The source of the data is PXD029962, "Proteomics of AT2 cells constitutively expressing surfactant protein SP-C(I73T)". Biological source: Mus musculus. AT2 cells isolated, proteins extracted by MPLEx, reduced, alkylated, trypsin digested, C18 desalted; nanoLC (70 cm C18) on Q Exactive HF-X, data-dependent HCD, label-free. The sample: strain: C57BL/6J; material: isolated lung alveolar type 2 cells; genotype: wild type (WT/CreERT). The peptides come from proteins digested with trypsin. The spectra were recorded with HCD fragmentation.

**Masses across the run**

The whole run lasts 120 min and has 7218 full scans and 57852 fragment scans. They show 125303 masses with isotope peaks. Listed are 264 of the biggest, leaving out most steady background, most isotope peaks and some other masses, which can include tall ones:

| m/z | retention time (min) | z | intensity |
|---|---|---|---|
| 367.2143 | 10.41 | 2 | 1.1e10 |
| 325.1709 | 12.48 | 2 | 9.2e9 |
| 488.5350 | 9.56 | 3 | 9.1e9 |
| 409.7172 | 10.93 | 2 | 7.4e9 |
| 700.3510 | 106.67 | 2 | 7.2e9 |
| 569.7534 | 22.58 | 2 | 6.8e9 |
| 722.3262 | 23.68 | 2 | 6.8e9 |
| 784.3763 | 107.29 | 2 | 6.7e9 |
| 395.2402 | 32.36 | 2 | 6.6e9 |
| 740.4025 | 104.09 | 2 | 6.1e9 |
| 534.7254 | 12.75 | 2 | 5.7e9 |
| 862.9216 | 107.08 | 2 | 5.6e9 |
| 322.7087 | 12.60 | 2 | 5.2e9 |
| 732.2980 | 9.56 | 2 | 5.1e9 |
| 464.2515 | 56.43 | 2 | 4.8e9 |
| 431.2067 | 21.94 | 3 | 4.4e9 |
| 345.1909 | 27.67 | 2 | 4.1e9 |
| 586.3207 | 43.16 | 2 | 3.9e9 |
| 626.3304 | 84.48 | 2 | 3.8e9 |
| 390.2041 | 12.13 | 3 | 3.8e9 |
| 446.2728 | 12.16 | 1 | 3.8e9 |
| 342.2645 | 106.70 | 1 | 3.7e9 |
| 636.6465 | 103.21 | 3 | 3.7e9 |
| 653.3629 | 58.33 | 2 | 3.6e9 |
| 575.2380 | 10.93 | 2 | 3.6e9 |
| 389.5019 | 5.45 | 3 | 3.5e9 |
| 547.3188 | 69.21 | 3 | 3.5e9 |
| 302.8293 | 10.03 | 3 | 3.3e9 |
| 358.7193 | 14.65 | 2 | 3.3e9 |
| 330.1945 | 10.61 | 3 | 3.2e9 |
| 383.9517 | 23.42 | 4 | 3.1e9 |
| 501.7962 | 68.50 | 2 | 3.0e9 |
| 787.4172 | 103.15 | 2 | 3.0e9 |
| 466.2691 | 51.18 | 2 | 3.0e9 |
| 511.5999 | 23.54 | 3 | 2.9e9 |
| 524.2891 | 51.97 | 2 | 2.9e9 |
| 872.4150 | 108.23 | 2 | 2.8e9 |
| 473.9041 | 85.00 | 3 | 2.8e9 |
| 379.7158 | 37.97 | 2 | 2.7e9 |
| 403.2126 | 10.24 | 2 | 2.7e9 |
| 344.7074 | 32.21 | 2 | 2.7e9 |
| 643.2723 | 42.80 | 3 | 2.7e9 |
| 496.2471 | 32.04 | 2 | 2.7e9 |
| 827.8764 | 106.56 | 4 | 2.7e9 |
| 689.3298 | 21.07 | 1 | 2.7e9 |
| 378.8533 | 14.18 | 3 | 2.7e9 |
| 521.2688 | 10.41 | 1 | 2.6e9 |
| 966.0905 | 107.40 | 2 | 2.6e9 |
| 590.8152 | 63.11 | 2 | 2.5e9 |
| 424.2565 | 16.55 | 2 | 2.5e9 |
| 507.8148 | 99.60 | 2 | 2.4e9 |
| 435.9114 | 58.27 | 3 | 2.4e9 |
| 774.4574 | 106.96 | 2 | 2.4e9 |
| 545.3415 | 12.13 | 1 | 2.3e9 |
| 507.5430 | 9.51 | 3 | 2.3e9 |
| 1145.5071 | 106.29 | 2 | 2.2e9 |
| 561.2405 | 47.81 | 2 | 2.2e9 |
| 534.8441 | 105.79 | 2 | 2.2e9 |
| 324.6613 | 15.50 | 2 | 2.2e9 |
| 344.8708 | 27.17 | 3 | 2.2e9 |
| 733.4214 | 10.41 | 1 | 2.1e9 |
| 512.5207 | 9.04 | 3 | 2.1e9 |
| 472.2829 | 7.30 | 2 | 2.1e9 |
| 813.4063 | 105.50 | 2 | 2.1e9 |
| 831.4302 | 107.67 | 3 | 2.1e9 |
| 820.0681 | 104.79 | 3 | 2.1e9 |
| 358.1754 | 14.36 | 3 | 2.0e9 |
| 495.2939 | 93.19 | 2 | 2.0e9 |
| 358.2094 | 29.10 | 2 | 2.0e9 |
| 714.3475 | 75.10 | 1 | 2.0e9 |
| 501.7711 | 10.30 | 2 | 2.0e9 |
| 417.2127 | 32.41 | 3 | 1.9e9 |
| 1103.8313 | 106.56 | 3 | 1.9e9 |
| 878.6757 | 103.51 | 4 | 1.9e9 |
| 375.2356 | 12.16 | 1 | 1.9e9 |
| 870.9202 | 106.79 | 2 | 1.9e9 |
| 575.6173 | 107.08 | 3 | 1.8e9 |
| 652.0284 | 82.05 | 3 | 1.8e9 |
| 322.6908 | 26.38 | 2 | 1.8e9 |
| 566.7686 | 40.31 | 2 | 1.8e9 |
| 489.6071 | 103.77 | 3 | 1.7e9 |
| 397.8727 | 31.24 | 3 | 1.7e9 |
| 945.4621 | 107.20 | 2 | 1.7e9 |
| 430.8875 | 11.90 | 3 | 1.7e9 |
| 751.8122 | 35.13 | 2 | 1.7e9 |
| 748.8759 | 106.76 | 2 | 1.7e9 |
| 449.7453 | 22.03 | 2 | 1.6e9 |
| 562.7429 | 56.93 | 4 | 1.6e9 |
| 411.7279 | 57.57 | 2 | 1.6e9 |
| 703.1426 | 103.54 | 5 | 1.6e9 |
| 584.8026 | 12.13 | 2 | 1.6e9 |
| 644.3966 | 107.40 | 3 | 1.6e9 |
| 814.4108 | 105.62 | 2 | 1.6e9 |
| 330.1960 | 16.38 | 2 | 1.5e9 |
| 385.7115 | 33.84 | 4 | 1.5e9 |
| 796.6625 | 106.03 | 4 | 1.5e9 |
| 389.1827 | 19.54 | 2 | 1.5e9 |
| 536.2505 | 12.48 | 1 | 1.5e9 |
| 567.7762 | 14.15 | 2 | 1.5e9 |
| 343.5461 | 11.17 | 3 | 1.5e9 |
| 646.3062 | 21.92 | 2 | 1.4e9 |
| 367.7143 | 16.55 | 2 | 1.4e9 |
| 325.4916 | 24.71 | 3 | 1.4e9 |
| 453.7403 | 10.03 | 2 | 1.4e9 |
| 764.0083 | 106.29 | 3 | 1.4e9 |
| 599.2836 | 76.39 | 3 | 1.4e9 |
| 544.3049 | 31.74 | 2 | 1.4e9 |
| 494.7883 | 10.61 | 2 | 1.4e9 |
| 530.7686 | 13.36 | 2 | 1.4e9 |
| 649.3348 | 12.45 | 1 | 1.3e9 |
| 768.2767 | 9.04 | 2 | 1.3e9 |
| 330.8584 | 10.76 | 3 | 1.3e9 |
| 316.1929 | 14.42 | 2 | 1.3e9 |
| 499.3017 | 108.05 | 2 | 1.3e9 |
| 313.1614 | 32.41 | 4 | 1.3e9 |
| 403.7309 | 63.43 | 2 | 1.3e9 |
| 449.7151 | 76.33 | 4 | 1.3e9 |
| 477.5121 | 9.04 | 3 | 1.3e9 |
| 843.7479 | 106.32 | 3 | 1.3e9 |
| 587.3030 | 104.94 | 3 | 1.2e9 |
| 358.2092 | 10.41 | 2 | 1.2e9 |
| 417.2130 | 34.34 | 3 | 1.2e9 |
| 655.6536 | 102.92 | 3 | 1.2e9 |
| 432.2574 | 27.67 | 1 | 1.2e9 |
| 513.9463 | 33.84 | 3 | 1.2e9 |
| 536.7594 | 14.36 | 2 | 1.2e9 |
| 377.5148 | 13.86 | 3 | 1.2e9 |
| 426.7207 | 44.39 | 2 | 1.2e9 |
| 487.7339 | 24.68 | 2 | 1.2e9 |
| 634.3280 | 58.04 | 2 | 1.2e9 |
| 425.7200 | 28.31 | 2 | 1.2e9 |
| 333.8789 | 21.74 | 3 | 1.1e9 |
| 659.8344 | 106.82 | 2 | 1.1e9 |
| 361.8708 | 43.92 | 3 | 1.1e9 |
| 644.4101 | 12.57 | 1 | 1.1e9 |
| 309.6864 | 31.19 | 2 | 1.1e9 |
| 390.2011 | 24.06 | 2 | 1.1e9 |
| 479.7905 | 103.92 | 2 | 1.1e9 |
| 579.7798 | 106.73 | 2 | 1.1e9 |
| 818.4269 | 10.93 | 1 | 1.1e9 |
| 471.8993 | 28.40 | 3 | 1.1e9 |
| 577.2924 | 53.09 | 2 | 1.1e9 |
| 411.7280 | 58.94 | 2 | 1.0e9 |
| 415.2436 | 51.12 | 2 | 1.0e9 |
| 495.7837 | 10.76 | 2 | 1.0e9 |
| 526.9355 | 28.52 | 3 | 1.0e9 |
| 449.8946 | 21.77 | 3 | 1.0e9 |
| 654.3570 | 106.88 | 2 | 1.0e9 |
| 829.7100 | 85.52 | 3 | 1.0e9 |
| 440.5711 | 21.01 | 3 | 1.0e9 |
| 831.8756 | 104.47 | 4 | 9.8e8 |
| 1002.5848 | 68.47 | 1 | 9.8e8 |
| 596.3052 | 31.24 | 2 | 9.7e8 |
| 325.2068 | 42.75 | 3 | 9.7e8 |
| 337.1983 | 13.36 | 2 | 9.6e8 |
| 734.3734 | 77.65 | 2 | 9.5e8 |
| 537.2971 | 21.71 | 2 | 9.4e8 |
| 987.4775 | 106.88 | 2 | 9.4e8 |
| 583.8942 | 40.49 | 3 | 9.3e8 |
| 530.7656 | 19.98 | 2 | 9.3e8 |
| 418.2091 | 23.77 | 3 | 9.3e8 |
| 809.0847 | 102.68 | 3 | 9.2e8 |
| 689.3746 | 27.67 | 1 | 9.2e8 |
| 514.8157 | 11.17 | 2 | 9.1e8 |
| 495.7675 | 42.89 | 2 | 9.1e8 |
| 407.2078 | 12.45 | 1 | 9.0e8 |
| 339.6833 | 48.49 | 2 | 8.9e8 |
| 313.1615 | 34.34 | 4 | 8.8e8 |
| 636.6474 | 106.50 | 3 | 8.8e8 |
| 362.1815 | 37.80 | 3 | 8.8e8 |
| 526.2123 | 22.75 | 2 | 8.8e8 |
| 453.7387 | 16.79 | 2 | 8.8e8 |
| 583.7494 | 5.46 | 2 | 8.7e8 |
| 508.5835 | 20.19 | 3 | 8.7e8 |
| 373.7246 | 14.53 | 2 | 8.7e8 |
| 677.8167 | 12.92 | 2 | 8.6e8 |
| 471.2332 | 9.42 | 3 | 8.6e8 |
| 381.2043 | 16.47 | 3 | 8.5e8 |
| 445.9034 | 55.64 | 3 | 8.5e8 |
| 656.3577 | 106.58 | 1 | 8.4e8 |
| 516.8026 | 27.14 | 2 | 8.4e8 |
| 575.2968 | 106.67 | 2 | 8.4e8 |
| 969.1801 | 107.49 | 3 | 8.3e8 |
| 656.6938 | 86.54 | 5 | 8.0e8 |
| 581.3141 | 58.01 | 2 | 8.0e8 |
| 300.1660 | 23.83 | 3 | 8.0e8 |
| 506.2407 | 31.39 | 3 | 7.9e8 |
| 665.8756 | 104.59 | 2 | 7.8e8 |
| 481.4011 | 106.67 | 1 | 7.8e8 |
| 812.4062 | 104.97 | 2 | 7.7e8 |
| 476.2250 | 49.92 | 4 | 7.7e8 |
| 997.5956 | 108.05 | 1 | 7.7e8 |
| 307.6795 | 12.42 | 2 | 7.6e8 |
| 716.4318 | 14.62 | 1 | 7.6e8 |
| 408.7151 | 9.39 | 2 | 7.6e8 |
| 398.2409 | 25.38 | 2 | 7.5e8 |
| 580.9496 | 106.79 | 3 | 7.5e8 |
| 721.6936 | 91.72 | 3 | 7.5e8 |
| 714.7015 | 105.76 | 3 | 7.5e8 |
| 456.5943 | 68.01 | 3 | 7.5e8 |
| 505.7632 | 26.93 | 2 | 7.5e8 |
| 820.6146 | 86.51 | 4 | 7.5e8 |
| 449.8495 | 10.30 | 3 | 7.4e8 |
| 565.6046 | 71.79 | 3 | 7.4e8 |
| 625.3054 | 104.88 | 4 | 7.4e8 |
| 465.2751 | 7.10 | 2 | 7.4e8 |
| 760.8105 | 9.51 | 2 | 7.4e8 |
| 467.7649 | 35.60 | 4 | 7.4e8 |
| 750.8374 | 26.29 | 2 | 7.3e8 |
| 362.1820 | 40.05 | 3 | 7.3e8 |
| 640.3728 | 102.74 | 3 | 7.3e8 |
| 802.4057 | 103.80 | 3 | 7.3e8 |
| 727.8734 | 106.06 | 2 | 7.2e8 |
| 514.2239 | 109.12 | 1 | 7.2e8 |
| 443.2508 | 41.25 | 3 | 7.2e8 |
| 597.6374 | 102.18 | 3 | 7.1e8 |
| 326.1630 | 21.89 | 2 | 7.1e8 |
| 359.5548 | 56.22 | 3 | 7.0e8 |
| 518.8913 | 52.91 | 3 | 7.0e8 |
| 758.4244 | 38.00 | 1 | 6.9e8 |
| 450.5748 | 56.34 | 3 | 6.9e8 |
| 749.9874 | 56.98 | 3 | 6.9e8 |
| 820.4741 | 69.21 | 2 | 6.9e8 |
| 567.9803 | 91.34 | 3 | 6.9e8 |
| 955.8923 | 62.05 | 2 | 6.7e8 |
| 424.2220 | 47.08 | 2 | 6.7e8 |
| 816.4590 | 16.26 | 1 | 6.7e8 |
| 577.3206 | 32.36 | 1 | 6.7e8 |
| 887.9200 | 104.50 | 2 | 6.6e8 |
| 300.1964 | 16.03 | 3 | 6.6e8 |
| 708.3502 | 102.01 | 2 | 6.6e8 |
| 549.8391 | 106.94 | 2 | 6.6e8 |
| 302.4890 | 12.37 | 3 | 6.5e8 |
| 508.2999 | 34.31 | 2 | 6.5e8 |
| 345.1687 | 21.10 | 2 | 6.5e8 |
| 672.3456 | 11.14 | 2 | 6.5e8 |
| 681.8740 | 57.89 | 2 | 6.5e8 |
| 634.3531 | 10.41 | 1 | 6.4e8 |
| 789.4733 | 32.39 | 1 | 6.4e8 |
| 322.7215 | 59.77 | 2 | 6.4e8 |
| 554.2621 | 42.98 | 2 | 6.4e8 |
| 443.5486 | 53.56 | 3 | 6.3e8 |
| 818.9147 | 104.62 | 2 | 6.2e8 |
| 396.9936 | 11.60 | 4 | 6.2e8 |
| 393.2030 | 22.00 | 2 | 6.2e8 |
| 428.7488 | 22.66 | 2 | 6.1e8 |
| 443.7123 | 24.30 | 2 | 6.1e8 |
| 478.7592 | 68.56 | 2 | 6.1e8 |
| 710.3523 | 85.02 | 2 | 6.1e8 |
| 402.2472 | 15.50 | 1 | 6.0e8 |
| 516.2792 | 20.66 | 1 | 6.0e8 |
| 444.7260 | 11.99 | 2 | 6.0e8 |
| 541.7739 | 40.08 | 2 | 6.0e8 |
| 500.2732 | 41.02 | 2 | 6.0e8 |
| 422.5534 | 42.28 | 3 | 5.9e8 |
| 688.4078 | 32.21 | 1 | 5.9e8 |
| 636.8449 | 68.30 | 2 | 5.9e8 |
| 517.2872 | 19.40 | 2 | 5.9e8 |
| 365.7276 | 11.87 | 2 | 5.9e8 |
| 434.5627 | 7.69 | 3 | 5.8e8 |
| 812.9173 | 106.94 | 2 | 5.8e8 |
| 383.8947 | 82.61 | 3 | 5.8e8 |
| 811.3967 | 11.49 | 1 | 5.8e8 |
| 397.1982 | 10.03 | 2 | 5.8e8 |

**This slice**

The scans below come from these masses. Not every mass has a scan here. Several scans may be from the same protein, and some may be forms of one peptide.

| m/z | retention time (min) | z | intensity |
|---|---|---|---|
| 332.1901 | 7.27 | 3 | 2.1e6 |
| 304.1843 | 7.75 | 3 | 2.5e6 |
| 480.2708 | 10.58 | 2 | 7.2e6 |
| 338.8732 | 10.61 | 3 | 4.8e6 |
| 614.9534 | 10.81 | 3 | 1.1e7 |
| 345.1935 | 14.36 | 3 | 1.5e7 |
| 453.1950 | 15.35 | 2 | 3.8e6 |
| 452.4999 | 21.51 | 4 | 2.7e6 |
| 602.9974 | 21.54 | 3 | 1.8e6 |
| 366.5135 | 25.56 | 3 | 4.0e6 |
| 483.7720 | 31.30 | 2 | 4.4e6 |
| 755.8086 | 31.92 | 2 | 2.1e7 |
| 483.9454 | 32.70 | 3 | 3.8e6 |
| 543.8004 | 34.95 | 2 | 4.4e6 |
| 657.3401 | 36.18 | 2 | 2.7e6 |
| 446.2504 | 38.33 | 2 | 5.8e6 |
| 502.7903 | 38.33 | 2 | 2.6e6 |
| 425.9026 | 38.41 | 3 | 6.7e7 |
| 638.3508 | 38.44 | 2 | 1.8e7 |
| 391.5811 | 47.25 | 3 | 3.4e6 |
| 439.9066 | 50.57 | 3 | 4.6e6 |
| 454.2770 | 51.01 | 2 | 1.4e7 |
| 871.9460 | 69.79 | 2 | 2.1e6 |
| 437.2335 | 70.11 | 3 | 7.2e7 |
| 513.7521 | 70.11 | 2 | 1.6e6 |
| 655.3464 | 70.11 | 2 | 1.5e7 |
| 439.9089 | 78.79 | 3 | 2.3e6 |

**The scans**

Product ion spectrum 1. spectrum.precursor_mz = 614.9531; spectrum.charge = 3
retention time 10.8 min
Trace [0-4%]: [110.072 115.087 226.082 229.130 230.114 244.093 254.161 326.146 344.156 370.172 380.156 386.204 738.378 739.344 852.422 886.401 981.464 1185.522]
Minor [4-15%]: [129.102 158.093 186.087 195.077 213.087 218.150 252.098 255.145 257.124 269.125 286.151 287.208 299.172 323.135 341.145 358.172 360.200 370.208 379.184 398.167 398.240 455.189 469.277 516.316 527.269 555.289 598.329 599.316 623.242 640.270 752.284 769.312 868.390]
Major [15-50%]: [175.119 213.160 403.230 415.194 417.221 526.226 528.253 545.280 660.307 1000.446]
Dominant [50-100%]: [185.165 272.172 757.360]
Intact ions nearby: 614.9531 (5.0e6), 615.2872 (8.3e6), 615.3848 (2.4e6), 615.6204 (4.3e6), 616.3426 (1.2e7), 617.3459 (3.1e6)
What it could be:
- [Carbamidomethyl]-LVAGEMGQNEPDQGGQR 0.20
- LVAGE[Carbamidomethyl]MGQNEPDQGGQR 0.10
- LVAGEM[Carbamidomethyl]GQNEPDQGGQR 0.10
- anything else 0.60
The site of the modification is ambiguous.
From: 3-hydroxyacyl-CoA dehydrogenase type-2 (Hsd17b10, A2AFQ2), if the peptide is right
Fragments explained for the first candidate: 175.119: y1 | 360.200: y3 | 417.221: y4 | 545.280: y5 | 660.307: y6 | 757.360: y7 | 379.184: y7++ | 886.401: y8 | 1000.446: y9 | 1185.522: y11 | 398.240: b4 | 158.093: y1-NH3 | 286.151: y2-NH3 | 528.253: y5-NH3 | 739.344: y7-H2O | 868.390: y8-H2O | 323.135: internal-NEP-H2O | 341.145: internal-NEP | 398.167: internal-PDQG | 455.189: internal-PDQGG

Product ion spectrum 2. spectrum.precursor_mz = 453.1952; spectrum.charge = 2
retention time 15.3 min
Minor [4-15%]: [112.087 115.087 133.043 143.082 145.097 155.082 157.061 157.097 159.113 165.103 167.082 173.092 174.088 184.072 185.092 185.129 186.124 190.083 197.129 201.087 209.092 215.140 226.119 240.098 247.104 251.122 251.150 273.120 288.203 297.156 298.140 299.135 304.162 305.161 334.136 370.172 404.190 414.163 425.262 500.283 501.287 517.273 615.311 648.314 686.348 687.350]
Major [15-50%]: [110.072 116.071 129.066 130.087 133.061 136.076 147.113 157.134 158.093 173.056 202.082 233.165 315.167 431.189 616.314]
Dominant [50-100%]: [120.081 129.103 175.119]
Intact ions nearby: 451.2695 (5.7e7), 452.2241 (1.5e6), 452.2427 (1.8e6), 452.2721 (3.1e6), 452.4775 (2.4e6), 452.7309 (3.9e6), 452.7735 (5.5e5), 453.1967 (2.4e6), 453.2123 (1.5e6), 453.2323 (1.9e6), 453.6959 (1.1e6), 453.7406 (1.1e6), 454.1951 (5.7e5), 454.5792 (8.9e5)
What it could be:
- NSLC[Carbamidomethyl]PSGGN 0.99
From: CD81 antigen (Cd81, P35762)
Peaks accounted for: 133.061: y1 | 190.083: y2 | 247.104: y3 | 334.136: y4 | 431.189: y5 | 202.082: b2 | 315.167: b3 | 173.056: y2-NH3 | 414.163: y5-NH3 | 184.072: b2-H2O | 297.156: b3-H2O | 298.140: b3-NH3 | 174.088: a2 | 299.135: internal-PSGG | 133.043: imm C(cam)

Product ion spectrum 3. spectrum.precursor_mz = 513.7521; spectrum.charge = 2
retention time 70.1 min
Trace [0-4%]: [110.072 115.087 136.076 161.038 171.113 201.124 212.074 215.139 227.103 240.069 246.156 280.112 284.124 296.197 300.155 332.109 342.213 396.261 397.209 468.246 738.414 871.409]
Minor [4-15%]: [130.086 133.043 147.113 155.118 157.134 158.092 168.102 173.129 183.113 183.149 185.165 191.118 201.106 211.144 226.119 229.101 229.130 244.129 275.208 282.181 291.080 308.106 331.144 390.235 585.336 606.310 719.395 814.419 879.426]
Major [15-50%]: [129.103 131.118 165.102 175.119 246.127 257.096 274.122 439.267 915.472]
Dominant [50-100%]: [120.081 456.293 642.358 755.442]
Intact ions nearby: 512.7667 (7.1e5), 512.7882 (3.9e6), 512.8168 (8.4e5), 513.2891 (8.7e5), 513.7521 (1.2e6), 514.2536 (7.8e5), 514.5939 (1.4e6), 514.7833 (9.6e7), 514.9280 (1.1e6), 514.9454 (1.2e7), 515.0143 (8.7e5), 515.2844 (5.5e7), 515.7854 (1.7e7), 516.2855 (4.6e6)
What it could be:
- FC[Carbamidomethyl]LSEDKK 0.90
From: Cofilin-1 (Cfl1, P18760)
Peaks accounted for: 147.113: y1 | 275.208: y2 | 390.235: y3 | 606.310: y5 | 719.395: y6 | 879.426: y7 | 308.106: b2 | 129.103: y1-H2O | 130.086: y1-NH3 | 280.112: a2 | 120.081: imm F | 133.043: imm C(cam)

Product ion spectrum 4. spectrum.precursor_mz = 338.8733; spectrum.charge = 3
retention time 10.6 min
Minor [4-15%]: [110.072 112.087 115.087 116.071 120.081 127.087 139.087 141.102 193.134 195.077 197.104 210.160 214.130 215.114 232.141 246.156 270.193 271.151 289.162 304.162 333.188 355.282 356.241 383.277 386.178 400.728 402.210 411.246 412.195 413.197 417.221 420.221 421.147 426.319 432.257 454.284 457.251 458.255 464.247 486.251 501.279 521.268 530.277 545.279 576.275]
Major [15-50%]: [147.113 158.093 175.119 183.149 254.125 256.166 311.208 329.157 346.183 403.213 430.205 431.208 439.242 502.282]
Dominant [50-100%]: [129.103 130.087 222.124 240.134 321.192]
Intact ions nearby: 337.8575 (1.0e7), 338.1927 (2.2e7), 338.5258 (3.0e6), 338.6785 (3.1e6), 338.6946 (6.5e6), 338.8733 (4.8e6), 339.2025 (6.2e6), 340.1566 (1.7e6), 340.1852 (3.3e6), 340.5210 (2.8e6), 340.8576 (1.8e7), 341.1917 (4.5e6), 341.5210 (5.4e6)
What it could be:
- RLLAEKER 0.85
- anything else 0.15
From: Prelamin-A/C (Lmna, P48678)
Peaks accounted for: 175.119: y1 | 304.162: y2 | 432.257: y3 | 270.193: b2 | 383.277: b3 | 158.093: y1-NH3 | 127.087: b2-NH3++ | 355.282: a3 | 112.087: imm R-NH3

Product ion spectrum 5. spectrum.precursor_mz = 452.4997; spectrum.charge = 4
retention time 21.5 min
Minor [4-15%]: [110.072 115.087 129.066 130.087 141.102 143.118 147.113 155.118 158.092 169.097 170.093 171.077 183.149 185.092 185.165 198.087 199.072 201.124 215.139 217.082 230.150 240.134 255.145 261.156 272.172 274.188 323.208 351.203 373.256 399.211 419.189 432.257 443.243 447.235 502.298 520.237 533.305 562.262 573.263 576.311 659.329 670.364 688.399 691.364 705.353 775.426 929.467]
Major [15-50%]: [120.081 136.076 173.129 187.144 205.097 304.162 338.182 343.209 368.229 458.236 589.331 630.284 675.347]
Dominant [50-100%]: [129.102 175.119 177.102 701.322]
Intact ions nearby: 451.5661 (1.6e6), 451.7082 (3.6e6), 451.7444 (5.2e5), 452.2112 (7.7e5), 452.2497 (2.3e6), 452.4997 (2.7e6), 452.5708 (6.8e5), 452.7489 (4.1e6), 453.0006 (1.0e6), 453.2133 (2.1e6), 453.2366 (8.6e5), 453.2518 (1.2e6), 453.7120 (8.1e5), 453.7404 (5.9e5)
What it could be:
- KAPAPPSKTPLAQTDER 0.90
From: Cordon-bleu protein-like 1 (Cobll1, Q3UMF0)
Peaks accounted for: 175.119: y1 | 304.162: y2 | 419.189: y3 | 520.237: y4 | 929.467: y8 | 368.229: b4 | 158.092: y1-NH3 | 630.284: y5-H2O | 701.322: y6-H2O | 351.203: b4-NH3 | 240.134: internal-APA

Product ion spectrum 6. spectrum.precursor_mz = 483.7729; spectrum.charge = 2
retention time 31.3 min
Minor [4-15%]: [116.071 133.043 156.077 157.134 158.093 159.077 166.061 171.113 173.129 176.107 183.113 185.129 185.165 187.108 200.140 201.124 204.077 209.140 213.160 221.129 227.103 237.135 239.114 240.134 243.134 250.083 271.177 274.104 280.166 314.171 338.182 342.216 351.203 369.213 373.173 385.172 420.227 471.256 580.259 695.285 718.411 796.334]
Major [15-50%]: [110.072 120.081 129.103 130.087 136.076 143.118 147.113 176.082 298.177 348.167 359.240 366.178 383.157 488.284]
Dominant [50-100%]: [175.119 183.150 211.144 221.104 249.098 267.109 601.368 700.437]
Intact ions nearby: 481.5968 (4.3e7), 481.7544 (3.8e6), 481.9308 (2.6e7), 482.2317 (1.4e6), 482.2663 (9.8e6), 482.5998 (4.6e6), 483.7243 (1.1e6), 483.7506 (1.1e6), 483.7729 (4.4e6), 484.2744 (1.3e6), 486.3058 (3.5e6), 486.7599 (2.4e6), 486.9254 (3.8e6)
What it could be:
- EHVIEALR 0.99
From: Large ribosomal subunit protein uL16 (Rpl10, Q6ZWV3) (or a close relative)
Peaks accounted for: 175.119: y1 | 359.240: y3 | 488.284: y4 | 601.368: y5 | 700.437: y6 | 267.109: b2 | 366.178: b3 | 240.134: b4++ | 158.093: y1-NH3 | 271.177: y2-NH3 | 342.216: y3-NH3 | 471.256: y4-NH3 | 249.098: b2-H2O | 348.167: b3-H2O | 239.114: a2 | 338.182: a3 | 157.134: internal-AL-CO | 185.129: internal-AL | 185.165: internal-VI-CO | 209.140: internal-HV-CO | 213.160: internal-VI | 237.135: internal-HV | 243.134: internal-IE | 314.171: internal-IEA | 110.072: imm H

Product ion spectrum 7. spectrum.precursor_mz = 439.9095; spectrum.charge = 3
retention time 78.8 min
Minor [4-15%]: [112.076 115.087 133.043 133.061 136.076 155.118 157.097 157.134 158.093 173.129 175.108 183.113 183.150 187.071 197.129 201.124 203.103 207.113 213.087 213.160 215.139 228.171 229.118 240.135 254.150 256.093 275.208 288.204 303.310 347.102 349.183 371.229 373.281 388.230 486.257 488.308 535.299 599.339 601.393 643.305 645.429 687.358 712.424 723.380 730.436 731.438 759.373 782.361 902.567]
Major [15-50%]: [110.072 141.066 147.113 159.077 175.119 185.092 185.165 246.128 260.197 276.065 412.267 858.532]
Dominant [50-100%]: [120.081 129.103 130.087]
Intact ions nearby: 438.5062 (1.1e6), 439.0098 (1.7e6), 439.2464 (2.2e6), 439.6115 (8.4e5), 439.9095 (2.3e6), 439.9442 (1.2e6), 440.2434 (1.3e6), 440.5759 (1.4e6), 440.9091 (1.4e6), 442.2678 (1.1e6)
What it could be:
- ADC[Carbamidomethyl]IKEIDLLK 0.99
From: Serine/threonine-protein kinase Nek7 (Nek7, Q9ES74)
Peaks accounted for: 147.113: y1 | 260.197: y2 | 373.281: y3 | 488.308: y4 | 601.393: y5 | 730.436: y6 | 858.532: y7 | 187.071: b2 | 347.102: b3 | 129.103: y1-H2O | 130.087: y1-NH3 | 712.424: y6-H2O | 159.077: a2 | 371.229: internal-IKE | 486.257: internal-KEID | 133.043: imm C(cam)

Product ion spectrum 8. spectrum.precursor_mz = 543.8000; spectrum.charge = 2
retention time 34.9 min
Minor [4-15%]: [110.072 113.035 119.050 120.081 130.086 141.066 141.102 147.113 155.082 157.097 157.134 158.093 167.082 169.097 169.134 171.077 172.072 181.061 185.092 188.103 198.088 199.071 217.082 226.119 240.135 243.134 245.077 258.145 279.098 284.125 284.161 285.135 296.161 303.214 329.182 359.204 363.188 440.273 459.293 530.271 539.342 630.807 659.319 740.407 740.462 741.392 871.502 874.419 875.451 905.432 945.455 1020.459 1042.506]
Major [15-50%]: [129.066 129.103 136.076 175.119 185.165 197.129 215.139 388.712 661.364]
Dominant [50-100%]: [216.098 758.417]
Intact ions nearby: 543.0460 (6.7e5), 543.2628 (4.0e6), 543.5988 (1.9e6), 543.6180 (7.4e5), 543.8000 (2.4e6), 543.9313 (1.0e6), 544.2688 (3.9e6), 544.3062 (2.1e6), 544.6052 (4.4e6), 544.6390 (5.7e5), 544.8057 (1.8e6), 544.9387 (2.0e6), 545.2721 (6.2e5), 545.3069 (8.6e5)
What it could be:
- TNLPSNTALR 0.90
From: Aldehyde oxidase 1 (Aox1, O54754)
Peaks accounted for: 175.119: y1 | 661.364: y6 | 758.417: y7 | 871.502: y8 | 216.098: b2 | 329.182: b3 | 158.093: y1-NH3 | 740.407: y7-H2O | 741.392: y7-NH3 | 198.088: b2-H2O | 199.071: b2-NH3 | 188.103: a2

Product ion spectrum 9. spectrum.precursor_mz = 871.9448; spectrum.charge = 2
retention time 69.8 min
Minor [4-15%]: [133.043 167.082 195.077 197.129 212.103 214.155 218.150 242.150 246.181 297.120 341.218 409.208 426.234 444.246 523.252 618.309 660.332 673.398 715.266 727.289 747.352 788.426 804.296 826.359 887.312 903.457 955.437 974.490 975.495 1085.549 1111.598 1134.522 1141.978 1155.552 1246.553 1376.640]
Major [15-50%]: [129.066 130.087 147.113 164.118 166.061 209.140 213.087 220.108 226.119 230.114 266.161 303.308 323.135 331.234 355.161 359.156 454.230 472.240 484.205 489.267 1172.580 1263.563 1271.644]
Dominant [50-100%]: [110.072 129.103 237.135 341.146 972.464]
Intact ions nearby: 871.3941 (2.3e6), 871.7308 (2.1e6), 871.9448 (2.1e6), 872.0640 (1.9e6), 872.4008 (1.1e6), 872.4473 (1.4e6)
What it could be:
- ETQIVSLPQEENEVK 0.99
From: Apoptotic chromatin condensation inducer in the nucleus (Acin1, Q9JIX8)
Peaks accounted for: 147.113: y1 | 246.181: y2 | 489.267: y4 | 618.309: y5 | 747.352: y6 | 972.464: y8 | 1085.549: y9 | 1172.580: y10 | 1271.644: y11 | 359.156: b3 | 472.240: b4 | 129.103: y1-H2O | 130.087: y1-NH3 | 955.437: y8-NH3 | 1155.552: y10-NH3 | 213.087: b2-H2O | 341.146: b3-H2O | 454.230: b4-H2O | 444.246: a4 | 341.218: internal-QIV | 355.161: internal-PQE | 426.234: internal-SLPQ | 484.205: internal-PQEE | 727.289: internal-PQEENE
Looks chimeric with: VHKEC[Carbamidomethyl]C[Carbamidomethyl]HGDLLEC[Carbamidomethyl]ADDRADLAK, 3+, precursor 871.40. Ions: 218.150: y2 | 237.135: b2 | 331.234: y3 | 673.398: y6 | 788.426: y7 | 903.457: y8 | 974.490: y9 | 1134.522: y10 | 1263.563: y11 | 1376.640: y12

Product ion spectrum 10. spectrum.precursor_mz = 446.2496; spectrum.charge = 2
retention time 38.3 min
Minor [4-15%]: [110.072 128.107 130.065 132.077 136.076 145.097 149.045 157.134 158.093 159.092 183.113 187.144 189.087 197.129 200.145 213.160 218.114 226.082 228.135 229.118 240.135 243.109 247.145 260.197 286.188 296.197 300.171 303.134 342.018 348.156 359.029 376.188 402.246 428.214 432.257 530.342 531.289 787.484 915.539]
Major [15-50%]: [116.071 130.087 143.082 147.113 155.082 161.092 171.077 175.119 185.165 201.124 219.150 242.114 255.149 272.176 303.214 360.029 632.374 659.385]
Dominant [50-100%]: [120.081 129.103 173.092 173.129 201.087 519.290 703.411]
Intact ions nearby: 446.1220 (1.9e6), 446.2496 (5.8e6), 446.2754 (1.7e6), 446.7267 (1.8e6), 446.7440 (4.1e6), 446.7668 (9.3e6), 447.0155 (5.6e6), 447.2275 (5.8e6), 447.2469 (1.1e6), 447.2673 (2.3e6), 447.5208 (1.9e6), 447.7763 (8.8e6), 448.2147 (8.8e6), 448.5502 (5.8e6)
What it could be:
- STALSEKR 0.99
From: Prelamin-A/C (Lmna, P48678)
Peaks accounted for: 175.119: y1 | 303.214: y2 | 432.257: y3 | 519.290: y4 | 632.374: y5 | 703.411: y6 | 189.087: b2 | 158.093: y1-NH3 | 286.188: y2-NH3 | 171.077: b2-H2O | 242.114: b3-H2O | 161.092: a2

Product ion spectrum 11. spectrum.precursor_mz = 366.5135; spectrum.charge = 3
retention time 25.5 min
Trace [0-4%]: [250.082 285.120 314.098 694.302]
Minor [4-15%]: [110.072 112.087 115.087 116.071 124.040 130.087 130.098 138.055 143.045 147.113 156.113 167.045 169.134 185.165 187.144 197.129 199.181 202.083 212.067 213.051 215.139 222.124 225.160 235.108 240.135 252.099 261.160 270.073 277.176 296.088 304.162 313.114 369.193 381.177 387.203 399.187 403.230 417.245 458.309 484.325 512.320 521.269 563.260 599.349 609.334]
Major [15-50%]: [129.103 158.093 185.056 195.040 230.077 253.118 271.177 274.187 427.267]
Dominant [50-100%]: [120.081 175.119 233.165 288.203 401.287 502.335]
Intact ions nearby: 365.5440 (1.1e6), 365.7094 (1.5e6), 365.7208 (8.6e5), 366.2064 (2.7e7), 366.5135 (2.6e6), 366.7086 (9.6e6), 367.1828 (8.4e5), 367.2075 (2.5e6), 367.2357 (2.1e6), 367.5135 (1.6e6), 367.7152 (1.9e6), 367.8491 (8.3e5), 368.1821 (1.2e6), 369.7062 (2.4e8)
What it could be:
- QKFMC[Carbamidomethyl]EVR 0.99
From: ATP-dependent RNA helicase A (Dhx9, O70133)
Peaks accounted for: 175.119: y1 | 274.187: y2 | 403.230: y3 | 563.260: y4 | 694.302: y5 | 158.093: y1-NH3 | 240.135: b2-NH3 | 120.081: b2-H2O++ | 387.203: b3-NH3 | 112.087: imm R-NH3

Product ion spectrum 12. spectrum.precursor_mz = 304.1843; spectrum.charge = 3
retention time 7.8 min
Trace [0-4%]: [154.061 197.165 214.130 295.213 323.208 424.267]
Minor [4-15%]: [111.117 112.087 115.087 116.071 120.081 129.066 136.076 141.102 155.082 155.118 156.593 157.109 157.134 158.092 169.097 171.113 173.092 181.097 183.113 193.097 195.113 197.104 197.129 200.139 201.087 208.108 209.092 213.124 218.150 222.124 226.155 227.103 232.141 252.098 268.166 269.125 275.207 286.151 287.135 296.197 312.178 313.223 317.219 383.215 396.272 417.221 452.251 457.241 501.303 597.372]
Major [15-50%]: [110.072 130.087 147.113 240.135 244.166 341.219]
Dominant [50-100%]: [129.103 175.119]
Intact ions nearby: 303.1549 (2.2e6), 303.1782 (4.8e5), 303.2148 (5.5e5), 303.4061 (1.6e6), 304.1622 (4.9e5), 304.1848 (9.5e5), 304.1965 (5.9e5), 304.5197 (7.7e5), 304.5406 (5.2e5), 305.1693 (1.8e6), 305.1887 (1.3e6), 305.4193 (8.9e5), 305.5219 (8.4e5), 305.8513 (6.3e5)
What it could be:
- IAEKQPPK 0.95
From: Aldehyde oxidase 1 (Aox1, O54754)
Peaks accounted for: 147.113: y1 | 244.166: y2 | 341.219: y3 | 171.113: y3++ | 597.372: y5 | 129.103: y1-H2O | 130.087: y1-NH3 | 226.155: y2-H2O | 323.208: y3-H2O | 452.251: y4-NH3 | 213.124: b4-NH3++ | 157.134: a2 | 457.241: internal-AEKQ

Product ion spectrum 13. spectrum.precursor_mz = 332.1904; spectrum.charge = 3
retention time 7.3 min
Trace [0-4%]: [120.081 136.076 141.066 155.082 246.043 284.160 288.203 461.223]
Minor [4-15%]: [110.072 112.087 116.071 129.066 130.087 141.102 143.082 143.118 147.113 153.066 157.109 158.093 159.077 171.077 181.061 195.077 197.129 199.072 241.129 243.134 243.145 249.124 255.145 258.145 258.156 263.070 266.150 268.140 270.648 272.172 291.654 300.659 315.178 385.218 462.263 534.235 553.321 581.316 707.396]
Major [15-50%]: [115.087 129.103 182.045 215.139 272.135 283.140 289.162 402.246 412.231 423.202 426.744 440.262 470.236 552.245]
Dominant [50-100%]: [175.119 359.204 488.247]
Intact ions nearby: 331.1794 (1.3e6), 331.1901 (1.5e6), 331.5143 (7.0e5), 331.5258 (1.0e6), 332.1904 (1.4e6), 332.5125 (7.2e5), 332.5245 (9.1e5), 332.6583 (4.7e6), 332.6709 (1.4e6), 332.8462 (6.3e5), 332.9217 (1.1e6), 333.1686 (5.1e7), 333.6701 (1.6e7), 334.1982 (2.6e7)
What it could be:
- AAGAGARPAPR 0.99
From: Cholinephosphotransferase 1 (Chpt1, Q8C025)
Peaks accounted for: 175.119: y1 | 272.172: y2 | 440.262: y4 | 426.744: y9++ | 462.263: y10++ | 143.082: b2 | 157.109: y1-H2O | 158.093: y1-NH3 | 255.145: y2-NH3 | 707.396: y7-NH3 | 115.087: a2 | 112.087: imm R-NH3

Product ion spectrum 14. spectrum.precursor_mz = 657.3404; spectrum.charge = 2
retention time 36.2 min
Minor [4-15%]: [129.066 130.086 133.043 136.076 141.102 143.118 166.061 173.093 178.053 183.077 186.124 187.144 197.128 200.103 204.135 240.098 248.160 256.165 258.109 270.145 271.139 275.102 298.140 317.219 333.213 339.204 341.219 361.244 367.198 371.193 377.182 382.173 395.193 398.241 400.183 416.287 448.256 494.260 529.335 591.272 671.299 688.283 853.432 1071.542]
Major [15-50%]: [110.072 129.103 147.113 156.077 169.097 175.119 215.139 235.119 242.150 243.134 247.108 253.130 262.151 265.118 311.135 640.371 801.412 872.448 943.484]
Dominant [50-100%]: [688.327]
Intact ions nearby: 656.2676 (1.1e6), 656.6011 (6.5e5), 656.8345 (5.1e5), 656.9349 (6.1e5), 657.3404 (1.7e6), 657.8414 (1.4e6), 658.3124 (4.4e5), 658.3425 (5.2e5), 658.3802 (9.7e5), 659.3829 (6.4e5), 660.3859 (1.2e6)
What it could be:
- LEQAALPAEESR 0.99
From: Thioredoxin-related transmembrane protein 4 (Tmx4, Q8C0L0)
Peaks accounted for: 175.119: y1 | 262.151: y2 | 591.272: y5 | 688.327: y6 | 801.412: y7 | 872.448: y8 | 943.484: y9 | 1071.542: y10 | 243.134: b2 | 371.193: b3 | 671.299: y6-NH3 | 215.139: a2 | 256.165: internal-AAL | 271.139: internal-QAA | 298.140: internal-PAE | 400.183: internal-EQAA

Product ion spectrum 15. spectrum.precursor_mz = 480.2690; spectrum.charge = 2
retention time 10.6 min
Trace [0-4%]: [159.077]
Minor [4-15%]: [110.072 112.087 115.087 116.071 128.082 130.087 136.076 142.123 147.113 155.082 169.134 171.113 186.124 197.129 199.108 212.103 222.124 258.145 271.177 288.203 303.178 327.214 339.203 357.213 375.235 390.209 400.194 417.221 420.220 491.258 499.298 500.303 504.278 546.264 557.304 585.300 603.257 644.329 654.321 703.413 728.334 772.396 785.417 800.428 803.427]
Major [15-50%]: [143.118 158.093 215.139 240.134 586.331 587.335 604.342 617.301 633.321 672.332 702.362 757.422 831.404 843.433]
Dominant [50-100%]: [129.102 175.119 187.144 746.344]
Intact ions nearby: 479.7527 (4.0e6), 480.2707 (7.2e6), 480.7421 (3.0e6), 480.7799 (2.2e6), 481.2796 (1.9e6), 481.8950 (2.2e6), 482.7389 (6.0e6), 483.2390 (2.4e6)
What it could be:
- VAREESLR 0.99
From: Mitochondrial dicarboxylate carrier (Slc25a10, Q9QZD8)
Peaks accounted for: 175.119: y1 | 288.203: y2 | 375.235: y3 | 504.278: y4 | 633.321: y5 | 171.113: b2 | 327.214: b3 | 585.300: b5 | 672.332: b6 | 785.417: b7 | 158.093: y1-NH3 | 271.177: y2-NH3 | 772.396: y6-NH3 | 843.433: y7-NH3 | 654.321: b6-H2O | 143.118: a2 | 557.304: a5 | 757.422: a7 | 112.087: imm R-NH3

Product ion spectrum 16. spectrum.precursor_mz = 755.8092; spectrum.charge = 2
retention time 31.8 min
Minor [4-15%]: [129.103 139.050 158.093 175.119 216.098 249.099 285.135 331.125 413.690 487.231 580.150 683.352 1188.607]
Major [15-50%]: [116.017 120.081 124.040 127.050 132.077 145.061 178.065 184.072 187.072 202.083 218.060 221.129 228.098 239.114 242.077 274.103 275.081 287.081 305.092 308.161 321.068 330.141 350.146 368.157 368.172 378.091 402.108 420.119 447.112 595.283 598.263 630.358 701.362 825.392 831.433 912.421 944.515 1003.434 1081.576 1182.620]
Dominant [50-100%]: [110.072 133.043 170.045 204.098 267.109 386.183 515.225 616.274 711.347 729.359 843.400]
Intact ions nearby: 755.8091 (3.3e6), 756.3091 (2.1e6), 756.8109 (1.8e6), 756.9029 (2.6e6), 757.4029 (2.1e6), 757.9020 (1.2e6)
What it could be:
- TFHETLNC[Carbamidomethyl]C[Carbamidomethyl]GSNA 0.99
From: CD81 antigen (Cd81, P35762)
Peaks accounted for: 204.098: y2 | 386.183: b3 | 515.225: b4 | 616.274: b5 | 729.359: b6 | 843.400: b7 | 1003.434: b8 | 187.072: y2-NH3 | 274.103: y3-NH3 | 330.141: y4-H2O | 331.125: y4-NH3 | 368.172: b3-H2O | 598.263: b5-H2O | 711.347: b6-H2O | 825.392: b7-H2O | 413.690: b7-NH3++ | 221.129: a2 | 487.231: a4 | 701.362: a6 | 127.050: internal-GS-H2O | 145.061: internal-GS | 184.072: internal-SN-H2O | 202.083: internal-SN | 218.060: internal-C[Carbamidomethyl]G | 239.114: internal-HE-CO | 249.099: internal-HE-H2O | 267.109: internal-HE | 275.081: internal-NC[Carbamidomethyl] | 285.135: internal-FH | 287.081: internal-C[Carbamidomethyl]GS-H2O | 305.092: internal-C[Carbamidomethyl]GS | 321.068: internal-C[Carbamidomethyl]C[Carbamidomethyl] | 350.146: internal-HET-H2O | 368.157: internal-HET | 378.091: internal-C[Carbamidomethyl]C[Carbamidomethyl]G | 110.072: imm H | 120.081: imm F | 133.043: imm C(cam)

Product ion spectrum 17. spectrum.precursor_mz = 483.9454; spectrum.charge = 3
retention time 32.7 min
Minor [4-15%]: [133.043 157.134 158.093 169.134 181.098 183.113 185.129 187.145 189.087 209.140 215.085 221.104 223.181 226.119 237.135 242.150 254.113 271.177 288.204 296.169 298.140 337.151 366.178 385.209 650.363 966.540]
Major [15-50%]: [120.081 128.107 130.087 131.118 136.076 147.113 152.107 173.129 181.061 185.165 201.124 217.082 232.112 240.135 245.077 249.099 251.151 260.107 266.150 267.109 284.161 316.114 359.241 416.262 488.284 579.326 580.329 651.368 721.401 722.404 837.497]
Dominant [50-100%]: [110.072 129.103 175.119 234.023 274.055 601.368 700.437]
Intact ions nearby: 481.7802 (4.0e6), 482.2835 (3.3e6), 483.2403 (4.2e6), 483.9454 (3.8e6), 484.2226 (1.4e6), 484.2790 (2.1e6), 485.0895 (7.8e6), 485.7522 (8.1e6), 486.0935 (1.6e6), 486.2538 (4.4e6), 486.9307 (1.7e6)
Compared with scan 6, this peptide measures about 483.28 Da heavier. The peaks in common include that scan's y1, y3, y4, y5 and y6.
What it could be:
- LQNKEHVIEALR 0.99
From: Large ribosomal subunit protein uL16 (Rpl10, Q6ZWV3) (or a close relative)
Peaks accounted for: 175.119: y1 | 288.204: y2 | 359.241: y3 | 488.284: y4 | 601.368: y5 | 700.437: y6 | 837.497: y7 | 966.540: y8 | 242.150: b2 | 158.093: y1-NH3 | 271.177: y2-NH3 | 366.178: internal-EHV | 110.072: imm H

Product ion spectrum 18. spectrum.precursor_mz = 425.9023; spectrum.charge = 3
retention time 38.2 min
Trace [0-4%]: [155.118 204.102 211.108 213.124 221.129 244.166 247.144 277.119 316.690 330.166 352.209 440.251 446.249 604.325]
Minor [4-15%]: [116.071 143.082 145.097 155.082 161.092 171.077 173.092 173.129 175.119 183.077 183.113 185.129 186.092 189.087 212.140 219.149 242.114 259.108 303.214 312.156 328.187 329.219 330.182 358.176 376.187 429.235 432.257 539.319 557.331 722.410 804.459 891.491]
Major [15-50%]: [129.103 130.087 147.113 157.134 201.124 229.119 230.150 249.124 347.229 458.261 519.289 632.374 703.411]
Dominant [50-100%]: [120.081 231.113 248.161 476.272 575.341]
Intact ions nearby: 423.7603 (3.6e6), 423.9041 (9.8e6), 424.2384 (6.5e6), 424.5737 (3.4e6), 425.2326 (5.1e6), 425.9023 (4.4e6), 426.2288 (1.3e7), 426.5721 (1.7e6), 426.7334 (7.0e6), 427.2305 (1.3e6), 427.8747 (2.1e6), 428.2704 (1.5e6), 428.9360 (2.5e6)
Against scan 10, this peptide measures about 384.20 Da heavier. Recurring here: scan 10's y1, y2, y3, y4, y5 and y6.
What it could be:
- EAALSTALSEKR 0.90
From: Prelamin-A/C (Lmna, P48678)
Peaks accounted for: 175.119: y1 | 303.214: y2 | 432.257: y3 | 519.289: y4 | 632.374: y5 | 316.690: y5++ | 703.411: y6 | 352.209: y6++ | 804.459: y7 | 891.491: y8 | 446.249: y8++ | 183.077: b2-H2O | 173.092: a2

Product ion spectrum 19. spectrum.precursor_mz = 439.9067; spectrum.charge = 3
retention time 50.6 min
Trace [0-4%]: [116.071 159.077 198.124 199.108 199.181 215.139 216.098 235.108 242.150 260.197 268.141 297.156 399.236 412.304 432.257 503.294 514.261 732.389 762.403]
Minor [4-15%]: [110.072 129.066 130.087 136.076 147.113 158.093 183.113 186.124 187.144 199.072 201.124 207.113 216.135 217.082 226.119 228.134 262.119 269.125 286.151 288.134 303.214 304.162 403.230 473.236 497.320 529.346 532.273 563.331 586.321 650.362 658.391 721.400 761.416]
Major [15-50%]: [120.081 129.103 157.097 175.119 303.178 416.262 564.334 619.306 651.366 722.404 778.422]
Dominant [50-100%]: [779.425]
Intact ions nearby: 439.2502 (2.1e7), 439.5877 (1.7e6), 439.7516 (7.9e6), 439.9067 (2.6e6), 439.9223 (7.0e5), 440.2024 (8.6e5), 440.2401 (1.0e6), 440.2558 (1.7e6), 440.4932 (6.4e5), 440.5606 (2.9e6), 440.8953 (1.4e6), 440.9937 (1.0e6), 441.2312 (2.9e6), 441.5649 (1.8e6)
What it could be:
- GASKEILSEVER 0.99
From: T-complex protein 1 subunit gamma (Cct3, P80318)
Peaks accounted for: 175.119: y1 | 304.162: y2 | 403.230: y3 | 532.273: y4 | 619.306: y5 | 732.389: y6 | 129.066: b2 | 216.098: b3 | 473.236: b5 | 586.321: b6 | 158.093: y1-NH3 | 286.151: y2-H2O | 514.261: y4-H2O
Looks chimeric with: VGASFLQR, 2+, precursor 439.25. Ions: 157.097: b2 | 228.134: b3 | 303.178: y2 | 416.262: y3 | 563.331: y4 | 650.362: y5 | 721.400: y6 | 778.422: y7

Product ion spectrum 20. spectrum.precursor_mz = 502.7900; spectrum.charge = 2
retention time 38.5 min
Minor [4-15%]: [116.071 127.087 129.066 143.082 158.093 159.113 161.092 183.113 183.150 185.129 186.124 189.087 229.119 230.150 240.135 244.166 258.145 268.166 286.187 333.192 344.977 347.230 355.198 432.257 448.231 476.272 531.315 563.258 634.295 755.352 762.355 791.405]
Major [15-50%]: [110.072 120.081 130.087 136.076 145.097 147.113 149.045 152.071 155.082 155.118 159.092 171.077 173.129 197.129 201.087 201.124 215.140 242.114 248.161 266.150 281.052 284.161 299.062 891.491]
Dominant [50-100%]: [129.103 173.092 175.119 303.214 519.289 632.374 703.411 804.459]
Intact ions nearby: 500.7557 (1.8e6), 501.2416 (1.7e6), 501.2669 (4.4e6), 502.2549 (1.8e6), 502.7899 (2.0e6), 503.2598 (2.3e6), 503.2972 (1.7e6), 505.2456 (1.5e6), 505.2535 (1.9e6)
Against scan 10, the neutral mass is about 113.08 Da heavier. The two peak together, so the shorter may have broken off the longer in the ion source. The peaks in common include scan 10's y1, y2, y3, y4, y5 and y6.
What it could be:
- LSTALSEKR 0.99
From: Prelamin-A/C (Lmna, P48678)
Peaks accounted for: 175.119: y1 | 303.214: y2 | 432.257: y3 | 519.289: y4 | 632.374: y5 | 703.411: y6 | 804.459: y7 | 891.491: y8 | 201.124: b2 | 158.093: y1-NH3 | 286.187: y2-NH3 | 183.113: b2-H2O | 284.161: b3-H2O | 355.198: b4-H2O | 173.129: a2

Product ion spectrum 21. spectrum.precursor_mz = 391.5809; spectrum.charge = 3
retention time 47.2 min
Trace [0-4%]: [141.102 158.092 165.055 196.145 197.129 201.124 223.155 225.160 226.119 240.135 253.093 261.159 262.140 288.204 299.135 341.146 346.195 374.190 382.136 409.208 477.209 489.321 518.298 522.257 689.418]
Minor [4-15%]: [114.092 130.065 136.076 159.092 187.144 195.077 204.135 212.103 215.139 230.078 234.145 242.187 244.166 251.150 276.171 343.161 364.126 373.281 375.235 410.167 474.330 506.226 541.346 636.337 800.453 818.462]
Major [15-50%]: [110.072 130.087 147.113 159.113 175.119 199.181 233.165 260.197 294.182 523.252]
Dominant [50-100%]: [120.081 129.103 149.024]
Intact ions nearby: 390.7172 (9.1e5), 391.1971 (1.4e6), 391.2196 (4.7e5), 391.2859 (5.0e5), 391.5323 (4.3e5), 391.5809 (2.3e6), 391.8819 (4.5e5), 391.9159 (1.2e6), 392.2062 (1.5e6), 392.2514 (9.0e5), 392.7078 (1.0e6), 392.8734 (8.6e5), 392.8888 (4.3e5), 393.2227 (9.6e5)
What it could be:
- LLKENTTLLK 0.99
From: Leiomodin-1 (Lmod1, Q8BVA4)
Peaks accounted for: 147.113: y1 | 260.197: y2 | 373.281: y3 | 187.144: y3++ | 474.330: y4 | 689.418: y6 | 818.462: y7 | 800.453: b7 | 129.103: y1-H2O | 130.087: y1-NH3 | 242.187: y2-H2O | 234.145: b4-NH3++ | 199.181: a2

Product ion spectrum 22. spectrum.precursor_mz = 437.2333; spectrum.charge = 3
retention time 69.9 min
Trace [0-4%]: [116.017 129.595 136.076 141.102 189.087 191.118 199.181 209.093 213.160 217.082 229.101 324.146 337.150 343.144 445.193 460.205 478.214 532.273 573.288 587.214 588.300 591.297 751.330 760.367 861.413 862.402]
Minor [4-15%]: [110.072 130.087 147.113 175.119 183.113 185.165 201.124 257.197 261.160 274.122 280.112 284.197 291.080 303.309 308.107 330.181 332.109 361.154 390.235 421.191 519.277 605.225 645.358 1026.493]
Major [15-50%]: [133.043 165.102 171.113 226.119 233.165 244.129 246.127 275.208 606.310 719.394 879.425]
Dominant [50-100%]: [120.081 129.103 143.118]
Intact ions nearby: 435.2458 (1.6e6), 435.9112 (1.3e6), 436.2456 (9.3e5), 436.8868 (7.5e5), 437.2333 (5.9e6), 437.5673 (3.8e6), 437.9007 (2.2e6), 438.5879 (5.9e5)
Compared with scan 3, the neutral mass is about 283.19 Da heavier. The two peak together, so the shorter may have broken off the longer in the ion source. Recurring here: that scan's y1, y2, y3, y5, y6 and y7. Shifted by that mass: that scan's b2 to 591.297 (b5 here).
What it could be:
- AVLFC[Carbamidomethyl]LSEDKK 0.99
From: Cofilin-1 (Cfl1, P18760)
Peaks accounted for: 147.113: y1 | 275.208: y2 | 390.235: y3 | 519.277: y4 | 606.310: y5 | 719.394: y6 | 879.425: y7 | 1026.493: y8 | 171.113: b2 | 284.197: b3 | 591.297: b5 | 129.103: y1-H2O | 130.087: y1-NH3 | 257.197: y2-H2O | 129.595: y2-NH3++ | 588.300: y5-H2O | 861.413: y7-H2O | 862.402: y7-NH3 | 573.288: b5-H2O | 143.118: a2 | 183.113: internal-LS-H2O | 185.165: internal-VL-CO | 189.087: internal-SE-CO | 201.124: internal-LS | 213.160: internal-VL | 217.082: internal-SE | 233.165: internal-LF-CO | 244.129: internal-DK | 246.127: internal-C[Carbamidomethyl]L-CO | 261.160: internal-LF | 274.122: internal-C[Carbamidomethyl]L | 280.112: internal-FC[Carbamidomethyl]-CO | 308.107: internal-FC[Carbamidomethyl] | 332.109: internal-SED | 343.144: internal-C[Carbamidomethyl]LS-H2O | 361.154: internal-C[Carbamidomethyl]LS | 421.191: internal-LFC[Carbamidomethyl] | 445.193: internal-LSED | 460.205: internal-SEDK | 120.081: imm F | 133.043: imm C(cam)

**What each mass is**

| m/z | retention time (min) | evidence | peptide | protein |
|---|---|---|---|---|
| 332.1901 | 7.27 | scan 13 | AAGAGARPAPR | Chpt1 |
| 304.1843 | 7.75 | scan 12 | IAEKQPPK | Aox1 |
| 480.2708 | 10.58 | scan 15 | VAREESLR | Slc25a10 |
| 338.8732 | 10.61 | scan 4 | RLLAEKER | Lmna |
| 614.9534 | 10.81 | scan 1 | [Carbamidomethyl]-LVAGEMGQNEPDQGGQR (only a guess) | Hsd17b10, if the peptide is right |
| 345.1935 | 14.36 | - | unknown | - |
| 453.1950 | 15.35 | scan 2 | NSLC[Carbamidomethyl]PSGGN | Cd81 |
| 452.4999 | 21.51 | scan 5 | KAPAPPSKTPLAQTDER | Cobll1 |
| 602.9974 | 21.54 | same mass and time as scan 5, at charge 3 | KAPAPPSKTPLAQTDER | Cobll1 |
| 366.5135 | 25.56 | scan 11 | QKFMC[Carbamidomethyl]EVR | Dhx9 |
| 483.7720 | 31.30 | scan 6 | EHVIEALR | Rpl10 (or a close relative) |
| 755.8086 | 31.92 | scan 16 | TFHETLNC[Carbamidomethyl]C[Carbamidomethyl]GSNA | Cd81 |
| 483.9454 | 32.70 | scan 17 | LQNKEHVIEALR | Rpl10 (or a close relative) |
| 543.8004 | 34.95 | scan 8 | TNLPSNTALR | Aox1 |
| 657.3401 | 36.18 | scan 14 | LEQAALPAEESR | Tmx4 |
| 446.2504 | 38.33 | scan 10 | STALSEKR | Lmna |
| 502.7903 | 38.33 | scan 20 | LSTALSEKR | Lmna |
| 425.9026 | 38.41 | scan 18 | EAALSTALSEKR | Lmna |
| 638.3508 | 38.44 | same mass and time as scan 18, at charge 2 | EAALSTALSEKR | Lmna |
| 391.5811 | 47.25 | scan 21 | LLKENTTLLK | Lmod1 |
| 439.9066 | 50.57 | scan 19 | GASKEILSEVER | Cct3 |
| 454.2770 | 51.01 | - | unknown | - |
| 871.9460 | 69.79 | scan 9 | ETQIVSLPQEENEVK | Acin1 |
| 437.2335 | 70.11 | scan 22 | AVLFC[Carbamidomethyl]LSEDKK | Cfl1 |
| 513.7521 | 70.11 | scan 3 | FC[Carbamidomethyl]LSEDKK | Cfl1 |
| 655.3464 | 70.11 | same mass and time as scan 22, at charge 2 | AVLFC[Carbamidomethyl]LSEDKK | Cfl1 |
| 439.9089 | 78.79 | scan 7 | ADC[Carbamidomethyl]IKEIDLLK | Nek7 |

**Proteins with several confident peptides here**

- Scans 2 and 16: 2 peptides of CD81 antigen (Cd81, P35762). These scans cover residues 149-161 and 172-180 of its 236 residues.
- Scans 3 and 22: 2 peptides of Cofilin-1 (Cfl1, P18760). These scans cover residues 35-45 of its 166 residues.
- Scans 4, 10, 18 and 20: 4 peptides of Prelamin-A/C (Lmna, P48678). These scans cover residues 145-156 and 336-343 of its 665 residues.
- Scans 6 and 17: 2 peptides of Large ribosomal subunit protein uL16 (Rpl10, Q6ZWV3). These scans cover residues 142-153 of its 214 residues. Each could also come from a close relative.
- Scans 8 and 12: 2 peptides of Aldehyde oxidase 1 (Aox1, O54754). These scans cover residues 224-231 and 907-916 of its 1333 residues.